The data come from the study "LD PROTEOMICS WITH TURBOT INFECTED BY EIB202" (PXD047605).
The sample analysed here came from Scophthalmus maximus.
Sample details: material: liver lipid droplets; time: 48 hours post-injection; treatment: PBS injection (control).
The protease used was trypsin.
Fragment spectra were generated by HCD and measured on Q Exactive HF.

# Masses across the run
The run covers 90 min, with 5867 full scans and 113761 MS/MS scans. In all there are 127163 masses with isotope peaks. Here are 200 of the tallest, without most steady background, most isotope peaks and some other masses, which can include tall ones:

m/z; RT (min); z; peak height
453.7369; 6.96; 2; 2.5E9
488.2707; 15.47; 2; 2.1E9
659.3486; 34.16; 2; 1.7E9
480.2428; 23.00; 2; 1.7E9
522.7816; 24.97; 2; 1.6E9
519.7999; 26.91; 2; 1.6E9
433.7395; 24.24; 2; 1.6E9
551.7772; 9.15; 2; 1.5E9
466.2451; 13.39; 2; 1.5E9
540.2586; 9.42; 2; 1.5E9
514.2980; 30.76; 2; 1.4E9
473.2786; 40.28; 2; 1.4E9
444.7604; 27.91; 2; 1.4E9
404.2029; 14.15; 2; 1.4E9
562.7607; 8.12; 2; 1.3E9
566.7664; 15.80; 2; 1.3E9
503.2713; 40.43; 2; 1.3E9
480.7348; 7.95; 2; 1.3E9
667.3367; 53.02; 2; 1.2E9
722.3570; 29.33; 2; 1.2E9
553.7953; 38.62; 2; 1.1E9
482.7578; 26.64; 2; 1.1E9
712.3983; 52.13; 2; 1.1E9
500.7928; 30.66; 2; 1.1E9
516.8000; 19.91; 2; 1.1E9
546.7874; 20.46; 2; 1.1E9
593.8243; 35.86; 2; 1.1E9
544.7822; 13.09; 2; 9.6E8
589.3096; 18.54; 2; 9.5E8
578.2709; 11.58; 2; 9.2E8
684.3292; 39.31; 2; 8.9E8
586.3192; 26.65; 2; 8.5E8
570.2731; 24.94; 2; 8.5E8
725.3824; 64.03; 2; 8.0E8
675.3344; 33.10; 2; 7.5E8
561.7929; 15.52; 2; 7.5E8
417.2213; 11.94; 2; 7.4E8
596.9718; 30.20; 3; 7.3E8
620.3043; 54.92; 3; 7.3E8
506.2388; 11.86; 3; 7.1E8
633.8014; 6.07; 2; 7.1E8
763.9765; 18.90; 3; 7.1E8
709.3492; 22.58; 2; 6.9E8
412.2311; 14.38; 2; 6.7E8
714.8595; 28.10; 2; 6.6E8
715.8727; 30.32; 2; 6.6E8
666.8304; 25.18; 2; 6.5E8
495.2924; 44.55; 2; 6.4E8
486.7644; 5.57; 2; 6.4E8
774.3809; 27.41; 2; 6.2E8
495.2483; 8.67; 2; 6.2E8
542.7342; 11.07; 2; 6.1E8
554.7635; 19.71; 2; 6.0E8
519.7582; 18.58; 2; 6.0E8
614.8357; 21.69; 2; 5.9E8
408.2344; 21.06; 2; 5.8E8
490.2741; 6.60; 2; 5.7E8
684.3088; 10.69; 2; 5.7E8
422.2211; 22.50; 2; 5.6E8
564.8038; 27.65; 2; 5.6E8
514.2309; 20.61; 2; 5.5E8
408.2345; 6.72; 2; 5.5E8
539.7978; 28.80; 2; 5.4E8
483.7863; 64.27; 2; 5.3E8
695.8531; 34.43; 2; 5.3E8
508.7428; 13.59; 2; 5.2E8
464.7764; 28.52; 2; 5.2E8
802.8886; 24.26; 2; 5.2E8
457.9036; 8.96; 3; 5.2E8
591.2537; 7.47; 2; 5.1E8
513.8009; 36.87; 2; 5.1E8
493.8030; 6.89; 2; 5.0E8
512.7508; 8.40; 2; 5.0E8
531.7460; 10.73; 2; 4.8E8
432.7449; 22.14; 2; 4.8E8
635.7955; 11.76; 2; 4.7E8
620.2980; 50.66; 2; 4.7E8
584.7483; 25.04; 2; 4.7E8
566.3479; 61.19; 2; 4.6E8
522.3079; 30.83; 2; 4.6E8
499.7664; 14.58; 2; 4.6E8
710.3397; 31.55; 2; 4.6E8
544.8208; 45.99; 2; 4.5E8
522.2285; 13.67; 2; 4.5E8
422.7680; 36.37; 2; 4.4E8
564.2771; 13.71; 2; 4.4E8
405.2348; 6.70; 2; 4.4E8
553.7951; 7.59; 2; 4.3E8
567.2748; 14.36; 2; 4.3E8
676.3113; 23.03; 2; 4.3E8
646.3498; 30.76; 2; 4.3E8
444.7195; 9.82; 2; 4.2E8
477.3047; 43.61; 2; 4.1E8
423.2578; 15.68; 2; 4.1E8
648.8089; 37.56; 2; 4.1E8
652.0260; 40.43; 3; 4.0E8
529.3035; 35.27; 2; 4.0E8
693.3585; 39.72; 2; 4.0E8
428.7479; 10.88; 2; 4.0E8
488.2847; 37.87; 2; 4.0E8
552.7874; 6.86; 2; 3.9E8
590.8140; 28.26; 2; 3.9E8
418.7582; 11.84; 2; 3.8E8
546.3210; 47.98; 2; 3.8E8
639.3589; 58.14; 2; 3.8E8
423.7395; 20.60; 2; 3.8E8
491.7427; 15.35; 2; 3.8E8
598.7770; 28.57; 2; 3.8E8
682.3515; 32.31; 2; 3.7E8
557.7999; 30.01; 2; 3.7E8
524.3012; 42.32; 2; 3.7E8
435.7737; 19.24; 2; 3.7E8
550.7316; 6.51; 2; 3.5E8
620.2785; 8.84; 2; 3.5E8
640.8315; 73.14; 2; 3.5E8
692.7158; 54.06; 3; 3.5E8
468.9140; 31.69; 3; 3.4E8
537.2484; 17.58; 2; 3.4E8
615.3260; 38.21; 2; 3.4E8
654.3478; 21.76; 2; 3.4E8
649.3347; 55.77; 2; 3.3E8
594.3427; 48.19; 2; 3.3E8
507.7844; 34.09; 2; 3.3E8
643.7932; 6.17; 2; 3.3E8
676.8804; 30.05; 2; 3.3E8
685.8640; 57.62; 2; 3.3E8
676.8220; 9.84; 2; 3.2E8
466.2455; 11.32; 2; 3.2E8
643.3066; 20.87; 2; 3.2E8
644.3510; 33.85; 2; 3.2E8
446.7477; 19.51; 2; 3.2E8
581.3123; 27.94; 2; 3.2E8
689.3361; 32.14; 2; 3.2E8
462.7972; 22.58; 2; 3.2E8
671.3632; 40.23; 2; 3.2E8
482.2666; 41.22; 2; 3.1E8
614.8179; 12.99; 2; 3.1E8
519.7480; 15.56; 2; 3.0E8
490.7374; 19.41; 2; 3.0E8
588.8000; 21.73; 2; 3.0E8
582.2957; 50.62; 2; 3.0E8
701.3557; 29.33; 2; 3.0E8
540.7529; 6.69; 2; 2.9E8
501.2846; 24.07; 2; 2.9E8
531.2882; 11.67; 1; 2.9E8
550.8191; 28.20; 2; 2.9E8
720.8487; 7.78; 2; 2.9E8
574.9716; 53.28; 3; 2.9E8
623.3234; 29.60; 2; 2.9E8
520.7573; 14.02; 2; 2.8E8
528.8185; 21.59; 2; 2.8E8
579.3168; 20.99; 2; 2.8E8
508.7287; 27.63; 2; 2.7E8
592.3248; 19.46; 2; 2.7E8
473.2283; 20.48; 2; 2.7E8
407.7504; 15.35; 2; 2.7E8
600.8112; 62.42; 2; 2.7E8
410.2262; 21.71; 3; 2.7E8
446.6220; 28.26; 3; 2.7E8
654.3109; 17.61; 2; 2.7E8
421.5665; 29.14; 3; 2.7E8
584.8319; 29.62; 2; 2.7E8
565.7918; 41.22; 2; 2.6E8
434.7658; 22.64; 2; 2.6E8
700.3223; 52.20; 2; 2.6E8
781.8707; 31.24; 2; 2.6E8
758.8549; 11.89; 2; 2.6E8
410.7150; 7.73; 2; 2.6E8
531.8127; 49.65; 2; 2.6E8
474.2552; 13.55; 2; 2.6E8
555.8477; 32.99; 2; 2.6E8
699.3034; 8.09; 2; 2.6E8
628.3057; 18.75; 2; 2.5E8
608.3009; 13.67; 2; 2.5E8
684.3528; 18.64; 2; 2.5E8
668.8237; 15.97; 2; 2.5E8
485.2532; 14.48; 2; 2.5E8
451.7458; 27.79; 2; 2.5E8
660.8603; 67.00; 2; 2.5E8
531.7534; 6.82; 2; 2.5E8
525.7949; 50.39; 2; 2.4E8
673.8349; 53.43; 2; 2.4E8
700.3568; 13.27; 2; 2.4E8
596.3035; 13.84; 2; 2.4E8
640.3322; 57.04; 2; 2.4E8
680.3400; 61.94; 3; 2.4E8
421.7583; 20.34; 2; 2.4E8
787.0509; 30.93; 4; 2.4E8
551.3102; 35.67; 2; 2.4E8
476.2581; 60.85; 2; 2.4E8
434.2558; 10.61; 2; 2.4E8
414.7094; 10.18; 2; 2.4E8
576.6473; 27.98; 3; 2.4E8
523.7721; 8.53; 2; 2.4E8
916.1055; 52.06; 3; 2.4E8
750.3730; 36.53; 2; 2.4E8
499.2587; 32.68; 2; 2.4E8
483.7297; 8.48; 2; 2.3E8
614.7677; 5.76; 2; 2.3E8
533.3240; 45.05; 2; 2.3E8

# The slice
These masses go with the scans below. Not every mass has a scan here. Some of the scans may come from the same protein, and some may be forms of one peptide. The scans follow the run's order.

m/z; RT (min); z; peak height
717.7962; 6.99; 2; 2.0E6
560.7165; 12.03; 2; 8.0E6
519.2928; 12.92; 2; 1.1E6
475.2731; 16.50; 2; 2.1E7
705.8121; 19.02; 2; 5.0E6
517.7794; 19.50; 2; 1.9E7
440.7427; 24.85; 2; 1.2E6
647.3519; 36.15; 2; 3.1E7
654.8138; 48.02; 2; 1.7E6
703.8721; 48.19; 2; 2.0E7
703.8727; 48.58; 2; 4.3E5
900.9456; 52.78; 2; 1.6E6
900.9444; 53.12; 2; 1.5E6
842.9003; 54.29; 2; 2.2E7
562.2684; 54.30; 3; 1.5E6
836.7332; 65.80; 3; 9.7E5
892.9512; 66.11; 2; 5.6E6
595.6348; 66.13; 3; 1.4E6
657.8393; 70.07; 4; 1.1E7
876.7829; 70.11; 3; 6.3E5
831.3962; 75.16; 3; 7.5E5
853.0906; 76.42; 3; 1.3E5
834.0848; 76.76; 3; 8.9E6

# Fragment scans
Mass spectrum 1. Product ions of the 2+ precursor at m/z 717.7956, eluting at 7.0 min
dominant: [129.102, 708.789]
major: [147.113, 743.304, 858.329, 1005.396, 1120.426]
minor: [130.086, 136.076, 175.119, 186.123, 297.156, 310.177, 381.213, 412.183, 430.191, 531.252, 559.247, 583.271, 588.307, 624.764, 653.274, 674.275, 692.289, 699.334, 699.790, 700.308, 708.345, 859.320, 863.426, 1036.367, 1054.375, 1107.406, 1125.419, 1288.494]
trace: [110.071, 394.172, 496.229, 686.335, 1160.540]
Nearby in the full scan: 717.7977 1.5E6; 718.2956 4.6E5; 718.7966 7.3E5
Peak identities:
ion	m/z
y1	147.113
y2	310.177
y3	381.213
y5	583.271
y6	743.304
y7	858.329
y8	1005.396
y9	1120.426
y10 2+	624.764
y11 2+	653.274
b4	430.191
b6	692.289
b9	1054.375
b10	1125.419
y1-H2O	129.102
y1-NH3	130.086
b3-H2O	297.156
b4-H2O	412.183
b5-H2O	559.247
b6-H2O	674.275
b9-H2O	1036.367
b10-H2O	1107.406
parent-H2O 2+	708.789
int. GK	186.123
immonium Y	136.076
Putative peptide: EGKDFDC(+57.02)SDAYK
Assignment confidence: 0.99
Source protein: long-chain-fatty-acid--CoA ligase (zgc:101540, A0A8D3CS82)

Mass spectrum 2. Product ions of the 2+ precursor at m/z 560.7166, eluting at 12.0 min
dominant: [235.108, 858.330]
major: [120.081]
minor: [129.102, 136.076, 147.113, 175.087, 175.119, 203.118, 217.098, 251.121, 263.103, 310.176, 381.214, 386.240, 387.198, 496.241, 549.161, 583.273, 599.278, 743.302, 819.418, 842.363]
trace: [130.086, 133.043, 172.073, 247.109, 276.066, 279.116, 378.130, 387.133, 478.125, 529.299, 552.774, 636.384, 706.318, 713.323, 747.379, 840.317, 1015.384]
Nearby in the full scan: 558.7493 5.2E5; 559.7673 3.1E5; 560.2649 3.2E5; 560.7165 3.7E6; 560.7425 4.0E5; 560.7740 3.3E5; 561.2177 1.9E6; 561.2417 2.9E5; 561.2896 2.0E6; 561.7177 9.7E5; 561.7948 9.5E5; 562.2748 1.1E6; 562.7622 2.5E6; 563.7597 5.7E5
Against scan 1, the neutral mass is about 314.16 Da lighter. Recurring here: that scan's y1, y2, y3, y5, y6 and y7. Moved by the same mass: scan 1's b6 to 378.130 (b3 here).
Peak identities:
ion	m/z
y1	147.113
y2	310.176
y3	381.214
y4	496.241
y5	583.273
y6	743.302
y7	858.330
b2	263.103
b3	378.130
y1-H2O	129.102
y1-NH3	130.086
y7-H2O	840.317
a2	235.108
int. DC(+57.02)	276.066
int. DC(+57.02)SD	478.125
immonium F	120.081
immonium C(cam)	133.043
immonium Y	136.076
Putative peptide: DFDC(+57.02)SDAYK
Assignment confidence: 0.99
Source protein: long-chain-fatty-acid--CoA ligase (zgc:101540, A0A8D3CS82)
Likely co-fragmented peptide: FMENPDPDR [z=2] - y1 175.119, b2 279.116, y3 387.198, y5 599.278, y6 713.323, y7 842.363

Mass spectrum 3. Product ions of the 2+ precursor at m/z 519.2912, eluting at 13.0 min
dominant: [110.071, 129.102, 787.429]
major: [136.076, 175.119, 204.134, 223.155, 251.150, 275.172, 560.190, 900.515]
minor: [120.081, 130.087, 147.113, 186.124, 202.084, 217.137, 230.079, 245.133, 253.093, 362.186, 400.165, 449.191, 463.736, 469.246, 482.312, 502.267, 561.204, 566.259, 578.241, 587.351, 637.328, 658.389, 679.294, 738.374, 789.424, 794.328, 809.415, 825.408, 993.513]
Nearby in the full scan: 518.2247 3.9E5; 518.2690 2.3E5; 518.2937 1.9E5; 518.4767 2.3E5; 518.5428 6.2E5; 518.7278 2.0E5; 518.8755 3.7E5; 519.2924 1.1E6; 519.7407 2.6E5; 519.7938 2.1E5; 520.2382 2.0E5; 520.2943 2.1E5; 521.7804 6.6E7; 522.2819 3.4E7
Peak identities:
ion	m/z
y1	175.119
y5	587.351
y6	658.389
y7	787.429
y8	900.515
b2	251.150
b3-H2O	362.186
a2	223.155
immonium H	110.071
Putative peptide: HLEAIVAER
Assignment confidence: 0.90
Source protein: Guanylate cyclase (LOC118318706, A0A8D3C403)

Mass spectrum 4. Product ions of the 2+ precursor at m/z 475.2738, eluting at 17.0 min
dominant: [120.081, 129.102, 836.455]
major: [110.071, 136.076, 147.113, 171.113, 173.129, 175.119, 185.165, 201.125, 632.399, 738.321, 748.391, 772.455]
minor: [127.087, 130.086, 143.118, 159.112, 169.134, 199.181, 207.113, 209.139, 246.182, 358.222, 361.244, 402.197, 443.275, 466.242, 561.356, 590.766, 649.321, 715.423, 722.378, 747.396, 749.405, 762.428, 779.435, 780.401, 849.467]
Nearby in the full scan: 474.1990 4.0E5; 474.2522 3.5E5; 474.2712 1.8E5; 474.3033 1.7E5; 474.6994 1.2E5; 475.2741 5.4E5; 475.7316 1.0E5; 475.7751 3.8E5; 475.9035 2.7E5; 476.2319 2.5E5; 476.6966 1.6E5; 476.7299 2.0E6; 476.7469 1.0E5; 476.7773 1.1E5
Peak identities:
ion	m/z
y1	147.113
y3	361.244
y5	561.356
y6	632.399
y7	779.435
y8	836.455
b2	171.113
y1-H2O	129.102
y1-NH3	130.086
y8-CH4SO	772.455
a2	143.118
parent-CH4SO 2+	443.275
Putative peptide: IGM(+15.99)ATVTLK
Assignment confidence: 0.99
Source protein: long-chain-fatty-acid--CoA ligase (zgc:101540, A0A8D3CS82)

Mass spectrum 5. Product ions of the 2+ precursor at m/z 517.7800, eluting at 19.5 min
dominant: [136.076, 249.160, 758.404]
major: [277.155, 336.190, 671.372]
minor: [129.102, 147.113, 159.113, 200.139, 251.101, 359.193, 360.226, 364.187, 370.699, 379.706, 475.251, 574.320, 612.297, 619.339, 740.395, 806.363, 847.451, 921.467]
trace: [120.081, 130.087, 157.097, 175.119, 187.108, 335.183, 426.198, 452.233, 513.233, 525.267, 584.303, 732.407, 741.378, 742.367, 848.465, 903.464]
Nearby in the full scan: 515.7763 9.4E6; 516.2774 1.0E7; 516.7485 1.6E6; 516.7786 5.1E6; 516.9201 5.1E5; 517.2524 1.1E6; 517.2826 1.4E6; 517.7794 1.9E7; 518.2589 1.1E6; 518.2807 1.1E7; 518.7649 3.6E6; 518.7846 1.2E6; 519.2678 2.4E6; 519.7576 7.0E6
Peak identities: no ion series assigned
Putative peptide: no reliable match

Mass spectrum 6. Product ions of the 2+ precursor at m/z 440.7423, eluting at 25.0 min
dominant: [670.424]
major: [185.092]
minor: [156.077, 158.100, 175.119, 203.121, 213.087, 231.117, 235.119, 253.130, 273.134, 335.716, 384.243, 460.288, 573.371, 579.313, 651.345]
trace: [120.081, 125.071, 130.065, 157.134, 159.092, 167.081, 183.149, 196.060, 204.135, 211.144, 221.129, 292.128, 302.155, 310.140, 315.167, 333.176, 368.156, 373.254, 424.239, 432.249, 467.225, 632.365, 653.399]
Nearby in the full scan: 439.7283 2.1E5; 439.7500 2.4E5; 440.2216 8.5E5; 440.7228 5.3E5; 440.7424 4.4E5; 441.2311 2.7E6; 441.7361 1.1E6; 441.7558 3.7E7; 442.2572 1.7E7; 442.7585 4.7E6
Peak identities: no ion series assigned
Putative peptide: no reliable match

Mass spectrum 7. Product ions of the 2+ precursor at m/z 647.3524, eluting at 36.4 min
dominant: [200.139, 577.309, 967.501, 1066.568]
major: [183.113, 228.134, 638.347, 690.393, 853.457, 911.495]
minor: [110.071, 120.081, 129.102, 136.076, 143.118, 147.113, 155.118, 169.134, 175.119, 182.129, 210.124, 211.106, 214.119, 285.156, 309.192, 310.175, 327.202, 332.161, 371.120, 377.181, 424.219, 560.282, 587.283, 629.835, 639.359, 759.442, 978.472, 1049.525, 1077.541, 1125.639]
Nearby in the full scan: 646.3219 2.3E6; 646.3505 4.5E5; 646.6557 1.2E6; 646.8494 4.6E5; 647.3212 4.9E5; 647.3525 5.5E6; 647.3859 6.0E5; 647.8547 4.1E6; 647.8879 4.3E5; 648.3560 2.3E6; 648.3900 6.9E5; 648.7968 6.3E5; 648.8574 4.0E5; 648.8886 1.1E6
Peak identities:
ion	m/z
y1	175.119
y5	577.309
y6	690.393
y7	853.457
y8	967.501
y9	1066.568
b2	228.134
b3	327.202
y5-NH3	560.282
b2-H2O	210.124
b2-NH3	211.106
b3-H2O	309.192
b3-NH3	310.175
b4-NH3	424.219
b5-NH3	587.283
a2	200.139
parent-H2O 2+	638.347
int. VN	214.119
int. PAY	332.161
int. VNY	377.181
immonium Y	136.076
Putative peptide: QVVNYLPAYAR
Assignment confidence: 0.99
Source protein: long-chain-fatty-acid--CoA ligase (zgc:101540, A0A8D3CS82)

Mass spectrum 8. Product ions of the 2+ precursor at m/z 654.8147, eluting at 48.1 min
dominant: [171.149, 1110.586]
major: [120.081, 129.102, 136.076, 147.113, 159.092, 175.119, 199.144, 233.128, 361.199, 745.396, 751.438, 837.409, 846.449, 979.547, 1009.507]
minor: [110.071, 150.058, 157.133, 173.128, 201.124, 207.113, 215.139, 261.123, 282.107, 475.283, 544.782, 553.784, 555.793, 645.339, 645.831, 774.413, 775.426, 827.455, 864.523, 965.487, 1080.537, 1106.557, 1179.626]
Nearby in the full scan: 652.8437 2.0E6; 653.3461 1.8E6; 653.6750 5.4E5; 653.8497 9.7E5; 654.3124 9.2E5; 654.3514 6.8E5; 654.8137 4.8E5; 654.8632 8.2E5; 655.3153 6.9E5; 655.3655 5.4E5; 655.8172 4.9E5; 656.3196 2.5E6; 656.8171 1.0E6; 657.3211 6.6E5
Peak identities: no ion series assigned
Putative peptide: none found

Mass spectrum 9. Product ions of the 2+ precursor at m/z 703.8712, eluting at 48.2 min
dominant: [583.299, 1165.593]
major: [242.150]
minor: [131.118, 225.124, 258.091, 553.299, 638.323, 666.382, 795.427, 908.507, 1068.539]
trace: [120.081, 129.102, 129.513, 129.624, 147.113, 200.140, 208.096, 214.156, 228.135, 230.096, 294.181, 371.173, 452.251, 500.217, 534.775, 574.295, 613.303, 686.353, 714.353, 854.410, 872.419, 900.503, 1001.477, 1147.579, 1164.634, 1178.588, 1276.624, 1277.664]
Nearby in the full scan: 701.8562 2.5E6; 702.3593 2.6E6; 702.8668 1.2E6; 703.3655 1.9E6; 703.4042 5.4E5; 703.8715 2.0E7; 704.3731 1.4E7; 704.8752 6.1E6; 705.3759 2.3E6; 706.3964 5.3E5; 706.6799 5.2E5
Peak identities:
ion	m/z
y1	147.113
y2	294.181
y4	452.251
y5	553.299
y6	666.382
y7	795.427
y8	908.507
y9	1068.539
y9 2+	534.775
y10	1165.593
y10 2+	583.299
b2	242.150
y1-H2O	129.102
y10-H2O	1147.579
y10-H2O 2+	574.295
y11-NH3	1276.624
y11-H2O 2+	638.323
b2-NH3	225.124
a2	214.156
int. PC(+57.02)-CO	230.096
int. PC(+57.02)	258.091
int. PC(+57.02)L	371.173
int. PC(+57.02)LE	500.217
int. PC(+57.02)LEL	613.303
int. PC(+57.02)LELT	714.353
immonium F	120.081
Putative peptide: IQPC(+57.02)LELTGTFK
Assignment confidence: 0.99
Source protein: long-chain-fatty-acid--CoA ligase (zgc:101540, A0A8D3CS82)

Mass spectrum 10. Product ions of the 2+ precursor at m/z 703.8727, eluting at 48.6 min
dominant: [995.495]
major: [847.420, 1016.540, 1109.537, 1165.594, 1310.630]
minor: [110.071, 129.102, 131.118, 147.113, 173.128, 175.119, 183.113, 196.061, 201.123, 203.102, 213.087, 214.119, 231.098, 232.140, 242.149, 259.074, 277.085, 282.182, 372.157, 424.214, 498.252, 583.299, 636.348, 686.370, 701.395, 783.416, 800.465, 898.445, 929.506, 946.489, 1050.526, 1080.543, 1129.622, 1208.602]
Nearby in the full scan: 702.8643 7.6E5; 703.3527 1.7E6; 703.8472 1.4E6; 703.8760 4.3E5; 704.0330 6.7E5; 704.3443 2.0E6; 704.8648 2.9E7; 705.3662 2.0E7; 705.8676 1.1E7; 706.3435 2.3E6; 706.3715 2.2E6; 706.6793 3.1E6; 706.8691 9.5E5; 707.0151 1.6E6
The same precursor as scan 9 and at about the same time. Recurring here: scan 9's b2, y1, y10 and y10 2+.
Peak identities:
ion	m/z
y1	147.113
y10	1165.594
y10 2+	583.299
b2	242.149
y1-H2O	129.102
y9-H2O	1050.526
b9-NH3	995.495
Putative peptide: IQPC(+57.02)LELTGTFK
Assignment confidence: 0.60
Source protein: long-chain-fatty-acid--CoA ligase (zgc:101540, A0A8D3CS82), if the peptide is right
Likely co-fragmented peptide: EM(+15.99)LSEVQDLLGR [z=2] - y1 175.119, y2 232.140, b2 277.085, y6 701.395, y7 800.465, y8 929.506, y9 1016.540, y10 1129.622

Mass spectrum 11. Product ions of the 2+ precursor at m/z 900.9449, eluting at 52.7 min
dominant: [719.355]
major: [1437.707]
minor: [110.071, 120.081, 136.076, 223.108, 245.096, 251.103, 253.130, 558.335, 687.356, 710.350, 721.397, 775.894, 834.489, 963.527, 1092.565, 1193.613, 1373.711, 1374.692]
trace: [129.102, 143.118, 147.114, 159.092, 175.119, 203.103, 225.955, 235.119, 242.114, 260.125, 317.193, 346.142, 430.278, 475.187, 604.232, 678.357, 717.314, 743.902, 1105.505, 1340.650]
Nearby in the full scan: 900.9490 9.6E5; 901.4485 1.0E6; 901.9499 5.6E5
Peak identities:
ion	m/z
y1	175.119
y3	317.193
y4	430.278
y6	558.335
y7	721.397
y8	834.489
y9	963.527
y10	1092.565
y11	1193.613
y12	1340.650
y13	1437.707
y13 2+	719.355
y14 2+	775.894
b2	251.103
y13-CH4SO	1373.711
y13-CH4SO 2+	687.356
y13-H2O 2+	710.350
y14-CH4SO 2+	743.902
a2	223.108
int. PM(+15.99)	245.096
int. PM(+15.99)T	346.142
int. PM(+15.99)TE	475.187
int. PM(+15.99)TEE	604.232
int. PM(+15.99)TEEI	717.314
immonium Y	136.076
Putative peptide: SYIPM(+15.99)TEEIYGAIAAR
Assignment confidence: 0.99
Source protein: long-chain-fatty-acid--CoA ligase (zgc:101540, A0A8D3CS82)

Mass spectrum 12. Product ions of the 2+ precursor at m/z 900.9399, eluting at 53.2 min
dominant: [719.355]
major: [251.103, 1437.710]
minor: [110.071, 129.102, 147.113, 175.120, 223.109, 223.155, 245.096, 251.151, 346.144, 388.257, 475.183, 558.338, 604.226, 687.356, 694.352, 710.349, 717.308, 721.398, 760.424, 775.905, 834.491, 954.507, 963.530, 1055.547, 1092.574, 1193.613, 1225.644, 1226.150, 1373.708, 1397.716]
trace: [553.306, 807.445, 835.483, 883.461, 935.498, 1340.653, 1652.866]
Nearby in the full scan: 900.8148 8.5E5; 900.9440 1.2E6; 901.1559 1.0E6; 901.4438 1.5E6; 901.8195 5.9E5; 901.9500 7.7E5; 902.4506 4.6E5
Same precursor as scan 11 and at about the same time. The peaks in common include that scan's y8, y9, y10, y11, y12, y13, y13 2+ and y14 2+.
Peak identities:
ion	m/z
y1	175.120
y6	558.338
y7	721.398
y8	834.491
y9	963.530
y10	1092.574
y11	1193.613
y12	1340.653
y13	1437.710
y13 2+	719.355
y14 2+	775.905
b2	251.103
y13-CH4SO	1373.708
y13-CH4SO 2+	687.356
y13-H2O 2+	710.349
a2	223.109
int. PM(+15.99)	245.096
int. PM(+15.99)T	346.144
int. PM(+15.99)TEE	604.226
Putative peptide: SYIPM(+15.99)TEEIYGAIAAR
Assignment confidence: 0.90
Source protein: long-chain-fatty-acid--CoA ligase (zgc:101540, A0A8D3CS82)
Likely co-fragmented peptide: HITAAEALQLGVVDQVTGHGTVDAAVK [z=3] - y1 147.113, b2 251.151, y4 388.257, b7 694.352, y8 760.424, b9 935.498, y10 954.507, y11 1055.547, y14 1397.716, y17 1652.866

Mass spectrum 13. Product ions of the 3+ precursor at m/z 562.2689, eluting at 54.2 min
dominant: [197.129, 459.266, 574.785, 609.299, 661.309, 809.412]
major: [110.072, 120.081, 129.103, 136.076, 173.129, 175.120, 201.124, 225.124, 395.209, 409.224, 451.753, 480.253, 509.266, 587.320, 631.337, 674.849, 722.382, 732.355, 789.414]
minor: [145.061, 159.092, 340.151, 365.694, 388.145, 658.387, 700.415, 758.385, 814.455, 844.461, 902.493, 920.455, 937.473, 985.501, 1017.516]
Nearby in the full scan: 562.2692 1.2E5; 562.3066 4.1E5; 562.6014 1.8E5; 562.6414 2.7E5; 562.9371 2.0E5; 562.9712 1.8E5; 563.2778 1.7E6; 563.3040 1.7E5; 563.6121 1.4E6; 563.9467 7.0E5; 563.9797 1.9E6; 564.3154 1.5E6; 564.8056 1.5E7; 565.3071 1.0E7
Peak identities:
ion	m/z
y1	175.120
y3	409.224
y4	480.253
y5	609.299
y6	722.382
y7	809.412
y8	937.473
b2	145.061
b4	388.145
y8-NH3	920.455
immonium F	120.081
Putative peptide: GSQDFNVQSLEASFR
Assignment confidence: 0.99
Source protein: Translocon-associated protein subunit alpha (LOC118309817, A0A2U9BGF6)

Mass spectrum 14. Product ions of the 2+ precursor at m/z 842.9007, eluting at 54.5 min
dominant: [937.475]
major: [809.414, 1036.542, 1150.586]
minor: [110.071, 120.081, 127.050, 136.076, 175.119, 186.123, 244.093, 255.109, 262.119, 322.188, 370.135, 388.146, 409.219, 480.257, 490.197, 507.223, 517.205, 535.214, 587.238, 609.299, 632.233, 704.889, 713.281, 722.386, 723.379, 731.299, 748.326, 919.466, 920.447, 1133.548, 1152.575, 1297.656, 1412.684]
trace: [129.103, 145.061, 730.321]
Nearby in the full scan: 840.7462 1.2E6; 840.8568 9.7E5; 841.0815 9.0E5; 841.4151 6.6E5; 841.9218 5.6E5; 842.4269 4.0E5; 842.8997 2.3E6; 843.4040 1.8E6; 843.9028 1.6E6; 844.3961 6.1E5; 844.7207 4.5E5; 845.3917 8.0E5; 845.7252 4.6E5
Same neutral mass as scan 13, in a different charge state and at about the same time. The peaks in common include scan 13's b4, y1, y3, y4, y5, y6, y7 and y8.
Peak identities:
ion	m/z
y1	175.119
y2	322.188
y3	409.219
y4	480.257
y5	609.299
y6	722.386
y7	809.414
y8	937.475
y9	1036.542
y10	1150.586
y11	1297.656
y12	1412.684
b2	145.061
b4	388.146
b5	535.214
b7	748.326
y8-H2O	919.466
y8-NH3	920.447
b2-H2O	127.050
b3-H2O	255.109
b4-H2O	370.135
b5-H2O	517.205
b6-NH3	632.233
b7-H2O	730.321
b7-NH3	731.299
a5	507.223
int. QD	244.093
int. FN	262.119
immonium F	120.081
Putative peptide: GSQDFNVQSLEASFR
Assignment confidence: 0.99
Source protein: Translocon-associated protein subunit alpha (LOC118309817, A0A2U9BGF6)

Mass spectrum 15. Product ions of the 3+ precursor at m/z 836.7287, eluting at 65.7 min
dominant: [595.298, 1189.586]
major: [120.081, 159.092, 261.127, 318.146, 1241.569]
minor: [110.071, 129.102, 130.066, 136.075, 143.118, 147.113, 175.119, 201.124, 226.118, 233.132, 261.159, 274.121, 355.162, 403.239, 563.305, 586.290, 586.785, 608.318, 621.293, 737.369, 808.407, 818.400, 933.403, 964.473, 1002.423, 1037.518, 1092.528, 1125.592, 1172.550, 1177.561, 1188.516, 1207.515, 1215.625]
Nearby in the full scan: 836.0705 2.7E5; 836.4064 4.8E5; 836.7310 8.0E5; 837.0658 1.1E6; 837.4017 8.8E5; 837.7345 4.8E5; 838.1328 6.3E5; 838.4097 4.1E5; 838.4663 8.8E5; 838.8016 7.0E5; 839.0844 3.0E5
Peak identities:
ion	m/z
y1	147.113
y2	261.159
y5	621.293
y8	964.473
y9	1092.528
y10	1189.586
y10 2+	595.298
b10	933.403
y1-H2O	129.102
y7-NH3	818.400
y10-CH4SO	1125.592
y10-NH3	1172.550
y10-H2O 2+	586.290
y10-NH3 2+	586.785
b11-H2O	1002.423
b12-H2O	1188.516
int. IS	201.124
int. PQ	226.118
int. SW	274.121
int. PQE	355.162
immonium W	159.092
Putative peptide: GTGGMSDVDISWIPQETLNVM(+15.99)NK
Assignment confidence: 0.90
Source protein: Translocon-associated protein subunit alpha (LOC118309817, A0A2U9BGF6)

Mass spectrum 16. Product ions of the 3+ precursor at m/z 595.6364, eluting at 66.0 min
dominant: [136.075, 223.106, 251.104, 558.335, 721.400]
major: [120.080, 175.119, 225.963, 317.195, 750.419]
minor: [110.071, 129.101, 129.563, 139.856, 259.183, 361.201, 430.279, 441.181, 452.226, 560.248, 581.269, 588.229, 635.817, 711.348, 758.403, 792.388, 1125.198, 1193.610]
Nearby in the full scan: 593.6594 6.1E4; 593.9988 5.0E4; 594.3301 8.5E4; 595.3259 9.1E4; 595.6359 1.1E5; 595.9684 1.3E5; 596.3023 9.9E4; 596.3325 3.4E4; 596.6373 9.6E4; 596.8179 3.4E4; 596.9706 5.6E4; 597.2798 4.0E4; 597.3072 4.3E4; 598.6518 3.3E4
Against scan 12, this peptide measures about 15.98 Da lighter. Shared peaks include scan 12's b2, y1, y6, y7 and y11.
Peak identities:
ion	m/z
y1	175.119
y3	317.195
y4	430.279
y6	558.335
y7	721.400
y7 2+	361.201
y11	1193.610
y13 2+	711.348
b2	251.104
a2	223.106
immonium Y	136.075
Putative peptide: SYIPMTEEIYGAIAAR
Assignment confidence: 0.99
Source protein: long-chain-fatty-acid--CoA ligase (zgc:101540, A0A8D3CS82)

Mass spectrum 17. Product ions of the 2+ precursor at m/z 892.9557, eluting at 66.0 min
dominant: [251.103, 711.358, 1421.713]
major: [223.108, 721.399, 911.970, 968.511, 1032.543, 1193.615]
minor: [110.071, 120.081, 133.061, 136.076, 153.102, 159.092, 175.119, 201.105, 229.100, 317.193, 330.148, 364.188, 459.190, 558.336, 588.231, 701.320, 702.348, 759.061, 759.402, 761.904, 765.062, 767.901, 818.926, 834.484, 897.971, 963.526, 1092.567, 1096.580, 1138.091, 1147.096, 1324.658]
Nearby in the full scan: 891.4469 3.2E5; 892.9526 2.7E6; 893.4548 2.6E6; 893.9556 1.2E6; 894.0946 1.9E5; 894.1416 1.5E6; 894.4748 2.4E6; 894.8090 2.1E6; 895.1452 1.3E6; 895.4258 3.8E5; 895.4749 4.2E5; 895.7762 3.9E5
Same neutral mass as scan 16, at another charge and at about the same time. The peaks in common include that scan's b2, y1, y3, y6, y7, y11 and y13 2+.
Peak identities:
ion	m/z
y1	175.119
y3	317.193
y6	558.336
y7	721.399
y8	834.484
y9	963.526
y10	1092.567
y11	1193.615
y12	1324.658
y13	1421.713
y13 2+	711.358
y14 2+	767.901
b2	251.103
b3	364.188
y13-H2O 2+	702.348
a2	223.108
int. PM-CO	201.105
int. PM	229.100
int. PMT	330.148
int. PMTE	459.190
int. PMTEE	588.231
int. PMTEEI	701.320
immonium Y	136.076
Putative peptide: SYIPMTEEIYGAIAAR
Assignment confidence: 0.90
Source protein: long-chain-fatty-acid--CoA ligase (zgc:101540, A0A8D3CS82)

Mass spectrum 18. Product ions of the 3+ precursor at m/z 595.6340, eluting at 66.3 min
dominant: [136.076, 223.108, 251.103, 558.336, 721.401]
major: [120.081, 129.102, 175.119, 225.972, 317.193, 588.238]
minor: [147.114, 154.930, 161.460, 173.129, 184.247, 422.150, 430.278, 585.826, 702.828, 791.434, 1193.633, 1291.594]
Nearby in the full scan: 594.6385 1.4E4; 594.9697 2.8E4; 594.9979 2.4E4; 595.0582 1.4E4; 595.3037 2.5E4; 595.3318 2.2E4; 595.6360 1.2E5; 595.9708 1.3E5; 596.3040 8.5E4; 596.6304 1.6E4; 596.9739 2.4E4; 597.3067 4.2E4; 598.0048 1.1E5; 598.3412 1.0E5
Same precursor as scan 16 and at about the same time. The peaks in common include that scan's b2, y1, y3, y4, y6, y7 and y11.
Peak identities:
ion	m/z
y1	175.119
y3	317.193
y4	430.278
y6	558.336
y7	721.401
y11	1193.633
b2	251.103
a2	223.108
int. PMTEE	588.238
immonium Y	136.076
Putative peptide: SYIPMTEEIYGAIAAR
Assignment confidence: 0.90
Source protein: long-chain-fatty-acid--CoA ligase (zgc:101540, A0A8D3CS82)

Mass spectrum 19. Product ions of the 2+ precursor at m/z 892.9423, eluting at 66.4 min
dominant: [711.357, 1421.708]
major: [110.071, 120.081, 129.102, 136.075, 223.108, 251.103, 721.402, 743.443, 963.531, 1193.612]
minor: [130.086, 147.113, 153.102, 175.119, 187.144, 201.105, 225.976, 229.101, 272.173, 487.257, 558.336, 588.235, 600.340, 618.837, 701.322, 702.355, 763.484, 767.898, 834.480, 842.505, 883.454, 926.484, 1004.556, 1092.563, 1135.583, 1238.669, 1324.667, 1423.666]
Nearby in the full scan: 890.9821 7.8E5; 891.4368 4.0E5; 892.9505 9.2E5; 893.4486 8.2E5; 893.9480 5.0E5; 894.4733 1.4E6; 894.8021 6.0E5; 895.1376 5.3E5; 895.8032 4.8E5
The same neutral mass as scan 18, in a different charge state and at about the same time. The peaks in common include that scan's b2, y1, y6, y7 and y11.
Peak identities:
ion	m/z
y1	175.119
y6	558.336
y7	721.402
y8	834.480
y9	963.531
y10	1092.563
y11	1193.612
y12	1324.667
y13	1421.708
y13 2+	711.357
y14 2+	767.898
b2	251.103
y13-H2O 2+	702.355
a2	223.108
int. PM-CO	201.105
int. PM	229.101
int. PMTEE	588.235
int. PMTEEI	701.322
immonium Y	136.075
Putative peptide: SYIPMTEEIYGAIAAR
Assignment confidence: 0.90
Source protein: long-chain-fatty-acid--CoA ligase (zgc:101540, A0A8D3CS82)

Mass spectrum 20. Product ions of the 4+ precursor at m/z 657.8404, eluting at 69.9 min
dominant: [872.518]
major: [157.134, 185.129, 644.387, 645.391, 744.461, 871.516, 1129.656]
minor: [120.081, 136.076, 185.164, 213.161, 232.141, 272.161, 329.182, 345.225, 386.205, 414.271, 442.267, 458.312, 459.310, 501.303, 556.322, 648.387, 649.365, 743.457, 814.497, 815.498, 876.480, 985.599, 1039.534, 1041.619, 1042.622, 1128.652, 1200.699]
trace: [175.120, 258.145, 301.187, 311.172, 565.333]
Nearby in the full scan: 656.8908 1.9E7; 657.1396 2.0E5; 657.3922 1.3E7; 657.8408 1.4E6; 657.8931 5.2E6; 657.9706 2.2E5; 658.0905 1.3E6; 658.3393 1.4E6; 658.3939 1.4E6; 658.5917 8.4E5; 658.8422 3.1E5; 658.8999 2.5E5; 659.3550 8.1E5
Peak identities:
ion	m/z
y4	501.303
y7	876.480
y8	1039.534
b2	213.161
a2	185.164
immonium F	120.081
immonium Y	136.076
Putative peptide: LVEEGFNPAHIGDPLYFLDPEKK
Assignment confidence: 0.60
Source protein: long-chain-fatty-acid--CoA ligase (zgc:101540, A0A8D3CS82), if the peptide is right
Likely co-fragmented peptide: LASGLGAVWILGR [z=2] - y1 175.120, b2 185.129, y2 232.141, b3 272.161, b4 329.182, y3 345.225, b5 442.267, y4 458.312, y5 644.387, y6 743.457, y7 814.497, y8 871.516, y10 1041.619, y11 1128.652

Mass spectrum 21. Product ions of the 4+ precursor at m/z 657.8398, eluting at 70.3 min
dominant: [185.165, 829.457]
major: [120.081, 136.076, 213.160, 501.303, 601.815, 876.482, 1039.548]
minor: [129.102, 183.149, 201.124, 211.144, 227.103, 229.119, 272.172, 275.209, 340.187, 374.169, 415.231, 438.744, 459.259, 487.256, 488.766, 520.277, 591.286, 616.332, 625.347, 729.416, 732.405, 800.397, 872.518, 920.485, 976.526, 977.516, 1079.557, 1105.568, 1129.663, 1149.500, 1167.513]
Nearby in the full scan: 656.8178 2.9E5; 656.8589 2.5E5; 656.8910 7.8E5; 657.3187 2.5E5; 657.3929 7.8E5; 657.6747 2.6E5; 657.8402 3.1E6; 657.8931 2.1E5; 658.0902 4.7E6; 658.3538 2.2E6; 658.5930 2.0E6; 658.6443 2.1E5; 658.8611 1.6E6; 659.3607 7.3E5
Peak identities:
ion	m/z
y2	275.209
y4	501.303
y5	616.332
y6	729.416
y7	876.482
y7 2+	438.744
y8	1039.548
y8 2+	520.277
y10 2+	625.347
y16 2+	920.485
y17 2+	977.516
y19 2+	1079.557
b2	213.160
y1-H2O	129.102
a2	185.165
int. PL-CO	183.149
int. VE-CO	201.124
int. PL	211.144
int. PE	227.103
int. VE	229.119
int. PAHIGD	591.286
immonium F	120.081
immonium Y	136.076
Putative peptide: LVEEGFNPAHIGDPLYFLDPEKK
Assignment confidence: 0.99
Source protein: long-chain-fatty-acid--CoA ligase (zgc:101540, A0A8D3CS82)

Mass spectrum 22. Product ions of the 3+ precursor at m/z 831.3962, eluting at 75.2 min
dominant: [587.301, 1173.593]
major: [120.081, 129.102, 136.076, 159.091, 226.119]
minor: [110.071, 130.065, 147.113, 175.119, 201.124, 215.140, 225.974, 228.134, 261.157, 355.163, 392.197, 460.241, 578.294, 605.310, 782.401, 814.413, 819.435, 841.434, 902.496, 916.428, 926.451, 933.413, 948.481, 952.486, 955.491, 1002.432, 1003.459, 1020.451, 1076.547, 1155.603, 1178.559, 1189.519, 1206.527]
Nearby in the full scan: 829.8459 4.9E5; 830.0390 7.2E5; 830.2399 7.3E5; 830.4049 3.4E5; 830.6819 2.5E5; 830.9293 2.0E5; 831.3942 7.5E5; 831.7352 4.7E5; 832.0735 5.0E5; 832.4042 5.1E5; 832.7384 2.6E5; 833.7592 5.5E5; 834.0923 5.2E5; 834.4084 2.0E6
Compared with scan 15, this peptide measures about 16.00 Da lighter. Recurring here: scan 15's b10, y1 and y2. Moved by the same mass, divided by the ion's charge: scan 15's y5 to 605.310, y8 to 948.481, y9 to 1076.547, y10 to 1173.593, y10 2+ to 587.301.
Peak identities:
ion	m/z
y1	147.113
y2	261.157
y3	392.197
y5	605.310
y7	819.435
y8	948.481
y9	1076.547
y10	1173.593
y10 2+	587.301
b10	933.413
b12	1206.527
y1-H2O	129.102
y10-H2O	1155.603
y10-H2O 2+	578.294
b11-H2O	1002.432
int. IS	201.124
int. TL	215.140
int. PQ	226.119
int. LN	228.134
int. PQE	355.163
immonium W	159.091
Putative peptide: GTGGMSDVDISWIPQETLNVMNK
Assignment confidence: 0.90
Source protein: Translocon-associated protein subunit alpha (LOC118309817, A0A2U9BGF6)

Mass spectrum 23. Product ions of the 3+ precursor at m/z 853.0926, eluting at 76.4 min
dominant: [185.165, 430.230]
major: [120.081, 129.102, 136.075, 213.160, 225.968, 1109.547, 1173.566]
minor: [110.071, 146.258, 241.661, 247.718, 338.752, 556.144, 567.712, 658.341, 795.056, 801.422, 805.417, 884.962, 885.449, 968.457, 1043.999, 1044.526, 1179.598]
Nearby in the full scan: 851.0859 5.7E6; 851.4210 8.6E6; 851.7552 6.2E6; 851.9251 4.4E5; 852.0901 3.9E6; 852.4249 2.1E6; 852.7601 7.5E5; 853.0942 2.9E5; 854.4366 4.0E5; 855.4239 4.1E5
Peak identities:
ion	m/z
y3	430.230
y5	658.341
y6	805.417
y7	968.457
y15 2+	884.962
y18 2+	1043.999
b2	213.160
y1-H2O	129.102
a2	185.165
immonium H	110.071
immonium F	120.081
immonium Y	136.075
Putative peptide: LVEEGFNPAHIGDPLYFLDPE(+57.02)K
Assignment confidence: 0.35
Source protein: long-chain-fatty-acid--CoA ligase (zgc:101540, A0A8D3CS82), if the peptide is right

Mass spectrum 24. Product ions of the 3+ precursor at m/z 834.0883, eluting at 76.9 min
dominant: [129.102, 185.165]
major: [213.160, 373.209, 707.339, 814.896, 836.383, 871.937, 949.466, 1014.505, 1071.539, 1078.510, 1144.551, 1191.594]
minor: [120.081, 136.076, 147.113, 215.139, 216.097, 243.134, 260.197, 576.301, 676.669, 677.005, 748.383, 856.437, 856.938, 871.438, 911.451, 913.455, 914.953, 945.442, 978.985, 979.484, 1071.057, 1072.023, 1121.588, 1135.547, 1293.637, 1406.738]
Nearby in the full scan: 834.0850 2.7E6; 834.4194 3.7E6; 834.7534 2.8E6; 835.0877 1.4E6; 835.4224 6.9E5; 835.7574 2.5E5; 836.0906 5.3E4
Relative to scan 21, this peptide measures about 128.09 Da lighter. Shared peaks include that scan's b2. Shifted by that mass, divided by the ion's charge: that scan's y4 to 373.209 (y3 here), y7 to 748.383 (y6 here), y8 to 911.451 (y7 here), y16 2+ to 856.437 (y15 2+ here), y17 2+ to 913.455 (y16 2+ here).
Peak identities:
ion	m/z
y1	147.113
y3	373.209
y6	748.383
y7	911.451
y9	1121.588
y11	1293.637
y15 2+	856.437
y16 2+	913.455
y20 2+	1144.551
b2	213.160
y1-H2O	129.102
y20-H2O 2+	1135.547
a2	185.165
immonium F	120.081
immonium Y	136.076
y15 2+ isotope	856.938
Putative peptide: LVEEGFNPAHIGDPLYFLDPEK
Assignment confidence: 0.90
Source protein: long-chain-fatty-acid--CoA ligase (zgc:101540, A0A8D3CS82)

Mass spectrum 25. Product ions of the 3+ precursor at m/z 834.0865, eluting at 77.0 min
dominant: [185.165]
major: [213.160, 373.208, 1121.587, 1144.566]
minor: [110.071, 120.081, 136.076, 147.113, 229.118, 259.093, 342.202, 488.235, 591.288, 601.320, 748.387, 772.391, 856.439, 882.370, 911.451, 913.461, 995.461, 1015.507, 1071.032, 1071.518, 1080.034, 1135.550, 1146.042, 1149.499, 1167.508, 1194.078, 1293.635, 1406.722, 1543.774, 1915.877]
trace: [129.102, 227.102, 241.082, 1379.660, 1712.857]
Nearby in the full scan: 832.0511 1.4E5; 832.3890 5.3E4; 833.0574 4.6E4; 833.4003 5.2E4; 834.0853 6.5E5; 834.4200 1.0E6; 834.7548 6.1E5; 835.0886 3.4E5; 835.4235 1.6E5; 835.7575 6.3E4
The same precursor as scan 24 and at about the same time. Recurring here: scan 24's y1, y3, y6, y7, y9, y11, y15 2+ and y16 2+.
Peak identities:
ion	m/z
y1	147.113
y3	373.208
y4	488.235
y5	601.320
y6	748.387
y7	911.451
y9	1121.587
y11	1293.635
y12	1406.722
y13	1543.774
y13 2+	772.391
y15 2+	856.439
y16 2+	913.461
y18 2+	1015.507
y19 2+	1080.034
y21 2+	1194.078
b2	213.160
b3	342.202
b13	1379.660
y1-H2O	129.102
y19-NH3 2+	1071.518
y20-H2O 2+	1135.550
a2	185.165
int. PE	227.102
int. VE	229.118
int. EE-H2O	241.082
int. EE	259.093
int. PAHIGD	591.288
immonium H	110.071
immonium F	120.081
immonium Y	136.076
Putative peptide: LVEEGFNPAHIGDPLYFLDPEK
Assignment confidence: 0.99
Source protein: long-chain-fatty-acid--CoA ligase (zgc:101540, A0A8D3CS82)

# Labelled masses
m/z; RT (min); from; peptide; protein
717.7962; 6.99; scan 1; EGKDFDC(+57.02)SDAYK; long-chain-fatty-acid--CoA ligase (A0A8D3CS82)
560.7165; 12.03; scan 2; DFDC(+57.02)SDAYK; long-chain-fatty-acid--CoA ligase (A0A8D3CS82)
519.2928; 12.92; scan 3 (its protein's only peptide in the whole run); HLEAIVAER; Guanylate cyclase (A0A8D3C403) (rests on one peptide)
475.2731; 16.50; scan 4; IGM(+15.99)ATVTLK; long-chain-fatty-acid--CoA ligase (A0A8D3CS82)
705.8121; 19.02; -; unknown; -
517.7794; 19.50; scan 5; unknown; -
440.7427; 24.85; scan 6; unknown; -
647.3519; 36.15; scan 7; QVVNYLPAYAR; long-chain-fatty-acid--CoA ligase (A0A8D3CS82)
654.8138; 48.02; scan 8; unknown; -
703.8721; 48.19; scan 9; IQPC(+57.02)LELTGTFK; long-chain-fatty-acid--CoA ligase (A0A8D3CS82)
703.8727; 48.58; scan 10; IQPC(+57.02)LELTGTFK (uncertain); long-chain-fatty-acid--CoA ligase (A0A8D3CS82), if the peptide is right
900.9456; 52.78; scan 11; SYIPM(+15.99)TEEIYGAIAAR; long-chain-fatty-acid--CoA ligase (A0A8D3CS82)
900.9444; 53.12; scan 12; SYIPM(+15.99)TEEIYGAIAAR; long-chain-fatty-acid--CoA ligase (A0A8D3CS82)
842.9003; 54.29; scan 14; GSQDFNVQSLEASFR; Translocon-associated protein subunit alpha (A0A2U9BGF6)
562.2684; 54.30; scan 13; GSQDFNVQSLEASFR; Translocon-associated protein subunit alpha (A0A2U9BGF6)
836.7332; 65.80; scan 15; GTGGMSDVDISWIPQETLNVM(+15.99)NK; Translocon-associated protein subunit alpha (A0A2U9BGF6)
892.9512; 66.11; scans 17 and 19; SYIPMTEEIYGAIAAR; long-chain-fatty-acid--CoA ligase (A0A8D3CS82)
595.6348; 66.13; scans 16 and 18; SYIPMTEEIYGAIAAR; long-chain-fatty-acid--CoA ligase (A0A8D3CS82)
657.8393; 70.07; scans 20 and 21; LVEEGFNPAHIGDPLYFLDPEKK; long-chain-fatty-acid--CoA ligase (A0A8D3CS82)
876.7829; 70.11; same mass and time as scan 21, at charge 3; LVEEGFNPAHIGDPLYFLDPEKK; long-chain-fatty-acid--CoA ligase (A0A8D3CS82)
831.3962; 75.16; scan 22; GTGGMSDVDISWIPQETLNVMNK; Translocon-associated protein subunit alpha (A0A2U9BGF6)
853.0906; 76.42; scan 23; LVEEGFNPAHIGDPLYFLDPE(+57.02)K (only a guess); long-chain-fatty-acid--CoA ligase (A0A8D3CS82), if the peptide is right
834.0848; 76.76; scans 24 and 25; LVEEGFNPAHIGDPLYFLDPEK; long-chain-fatty-acid--CoA ligase (A0A8D3CS82)

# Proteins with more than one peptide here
- Scans 1, 2, 4, 7, 9, 11, 12, 16, 17, 18, 19, 21, 24 and 25: 8 peptides of long-chain-fatty-acid--CoA ligase (zgc:101540, A0A8D3CS82). These scans cover residues 626-657, 663-674 and 680-718 of its 722 residues. Scans 10, 20 and 23 may belong here too.
- Scans 13, 14, 15 and 22: 2 peptides of Translocon-associated protein subunit alpha (LOC118309817, A0A2U9BGF6). These scans cover residues 112-126 and 245-267 of its 286 residues.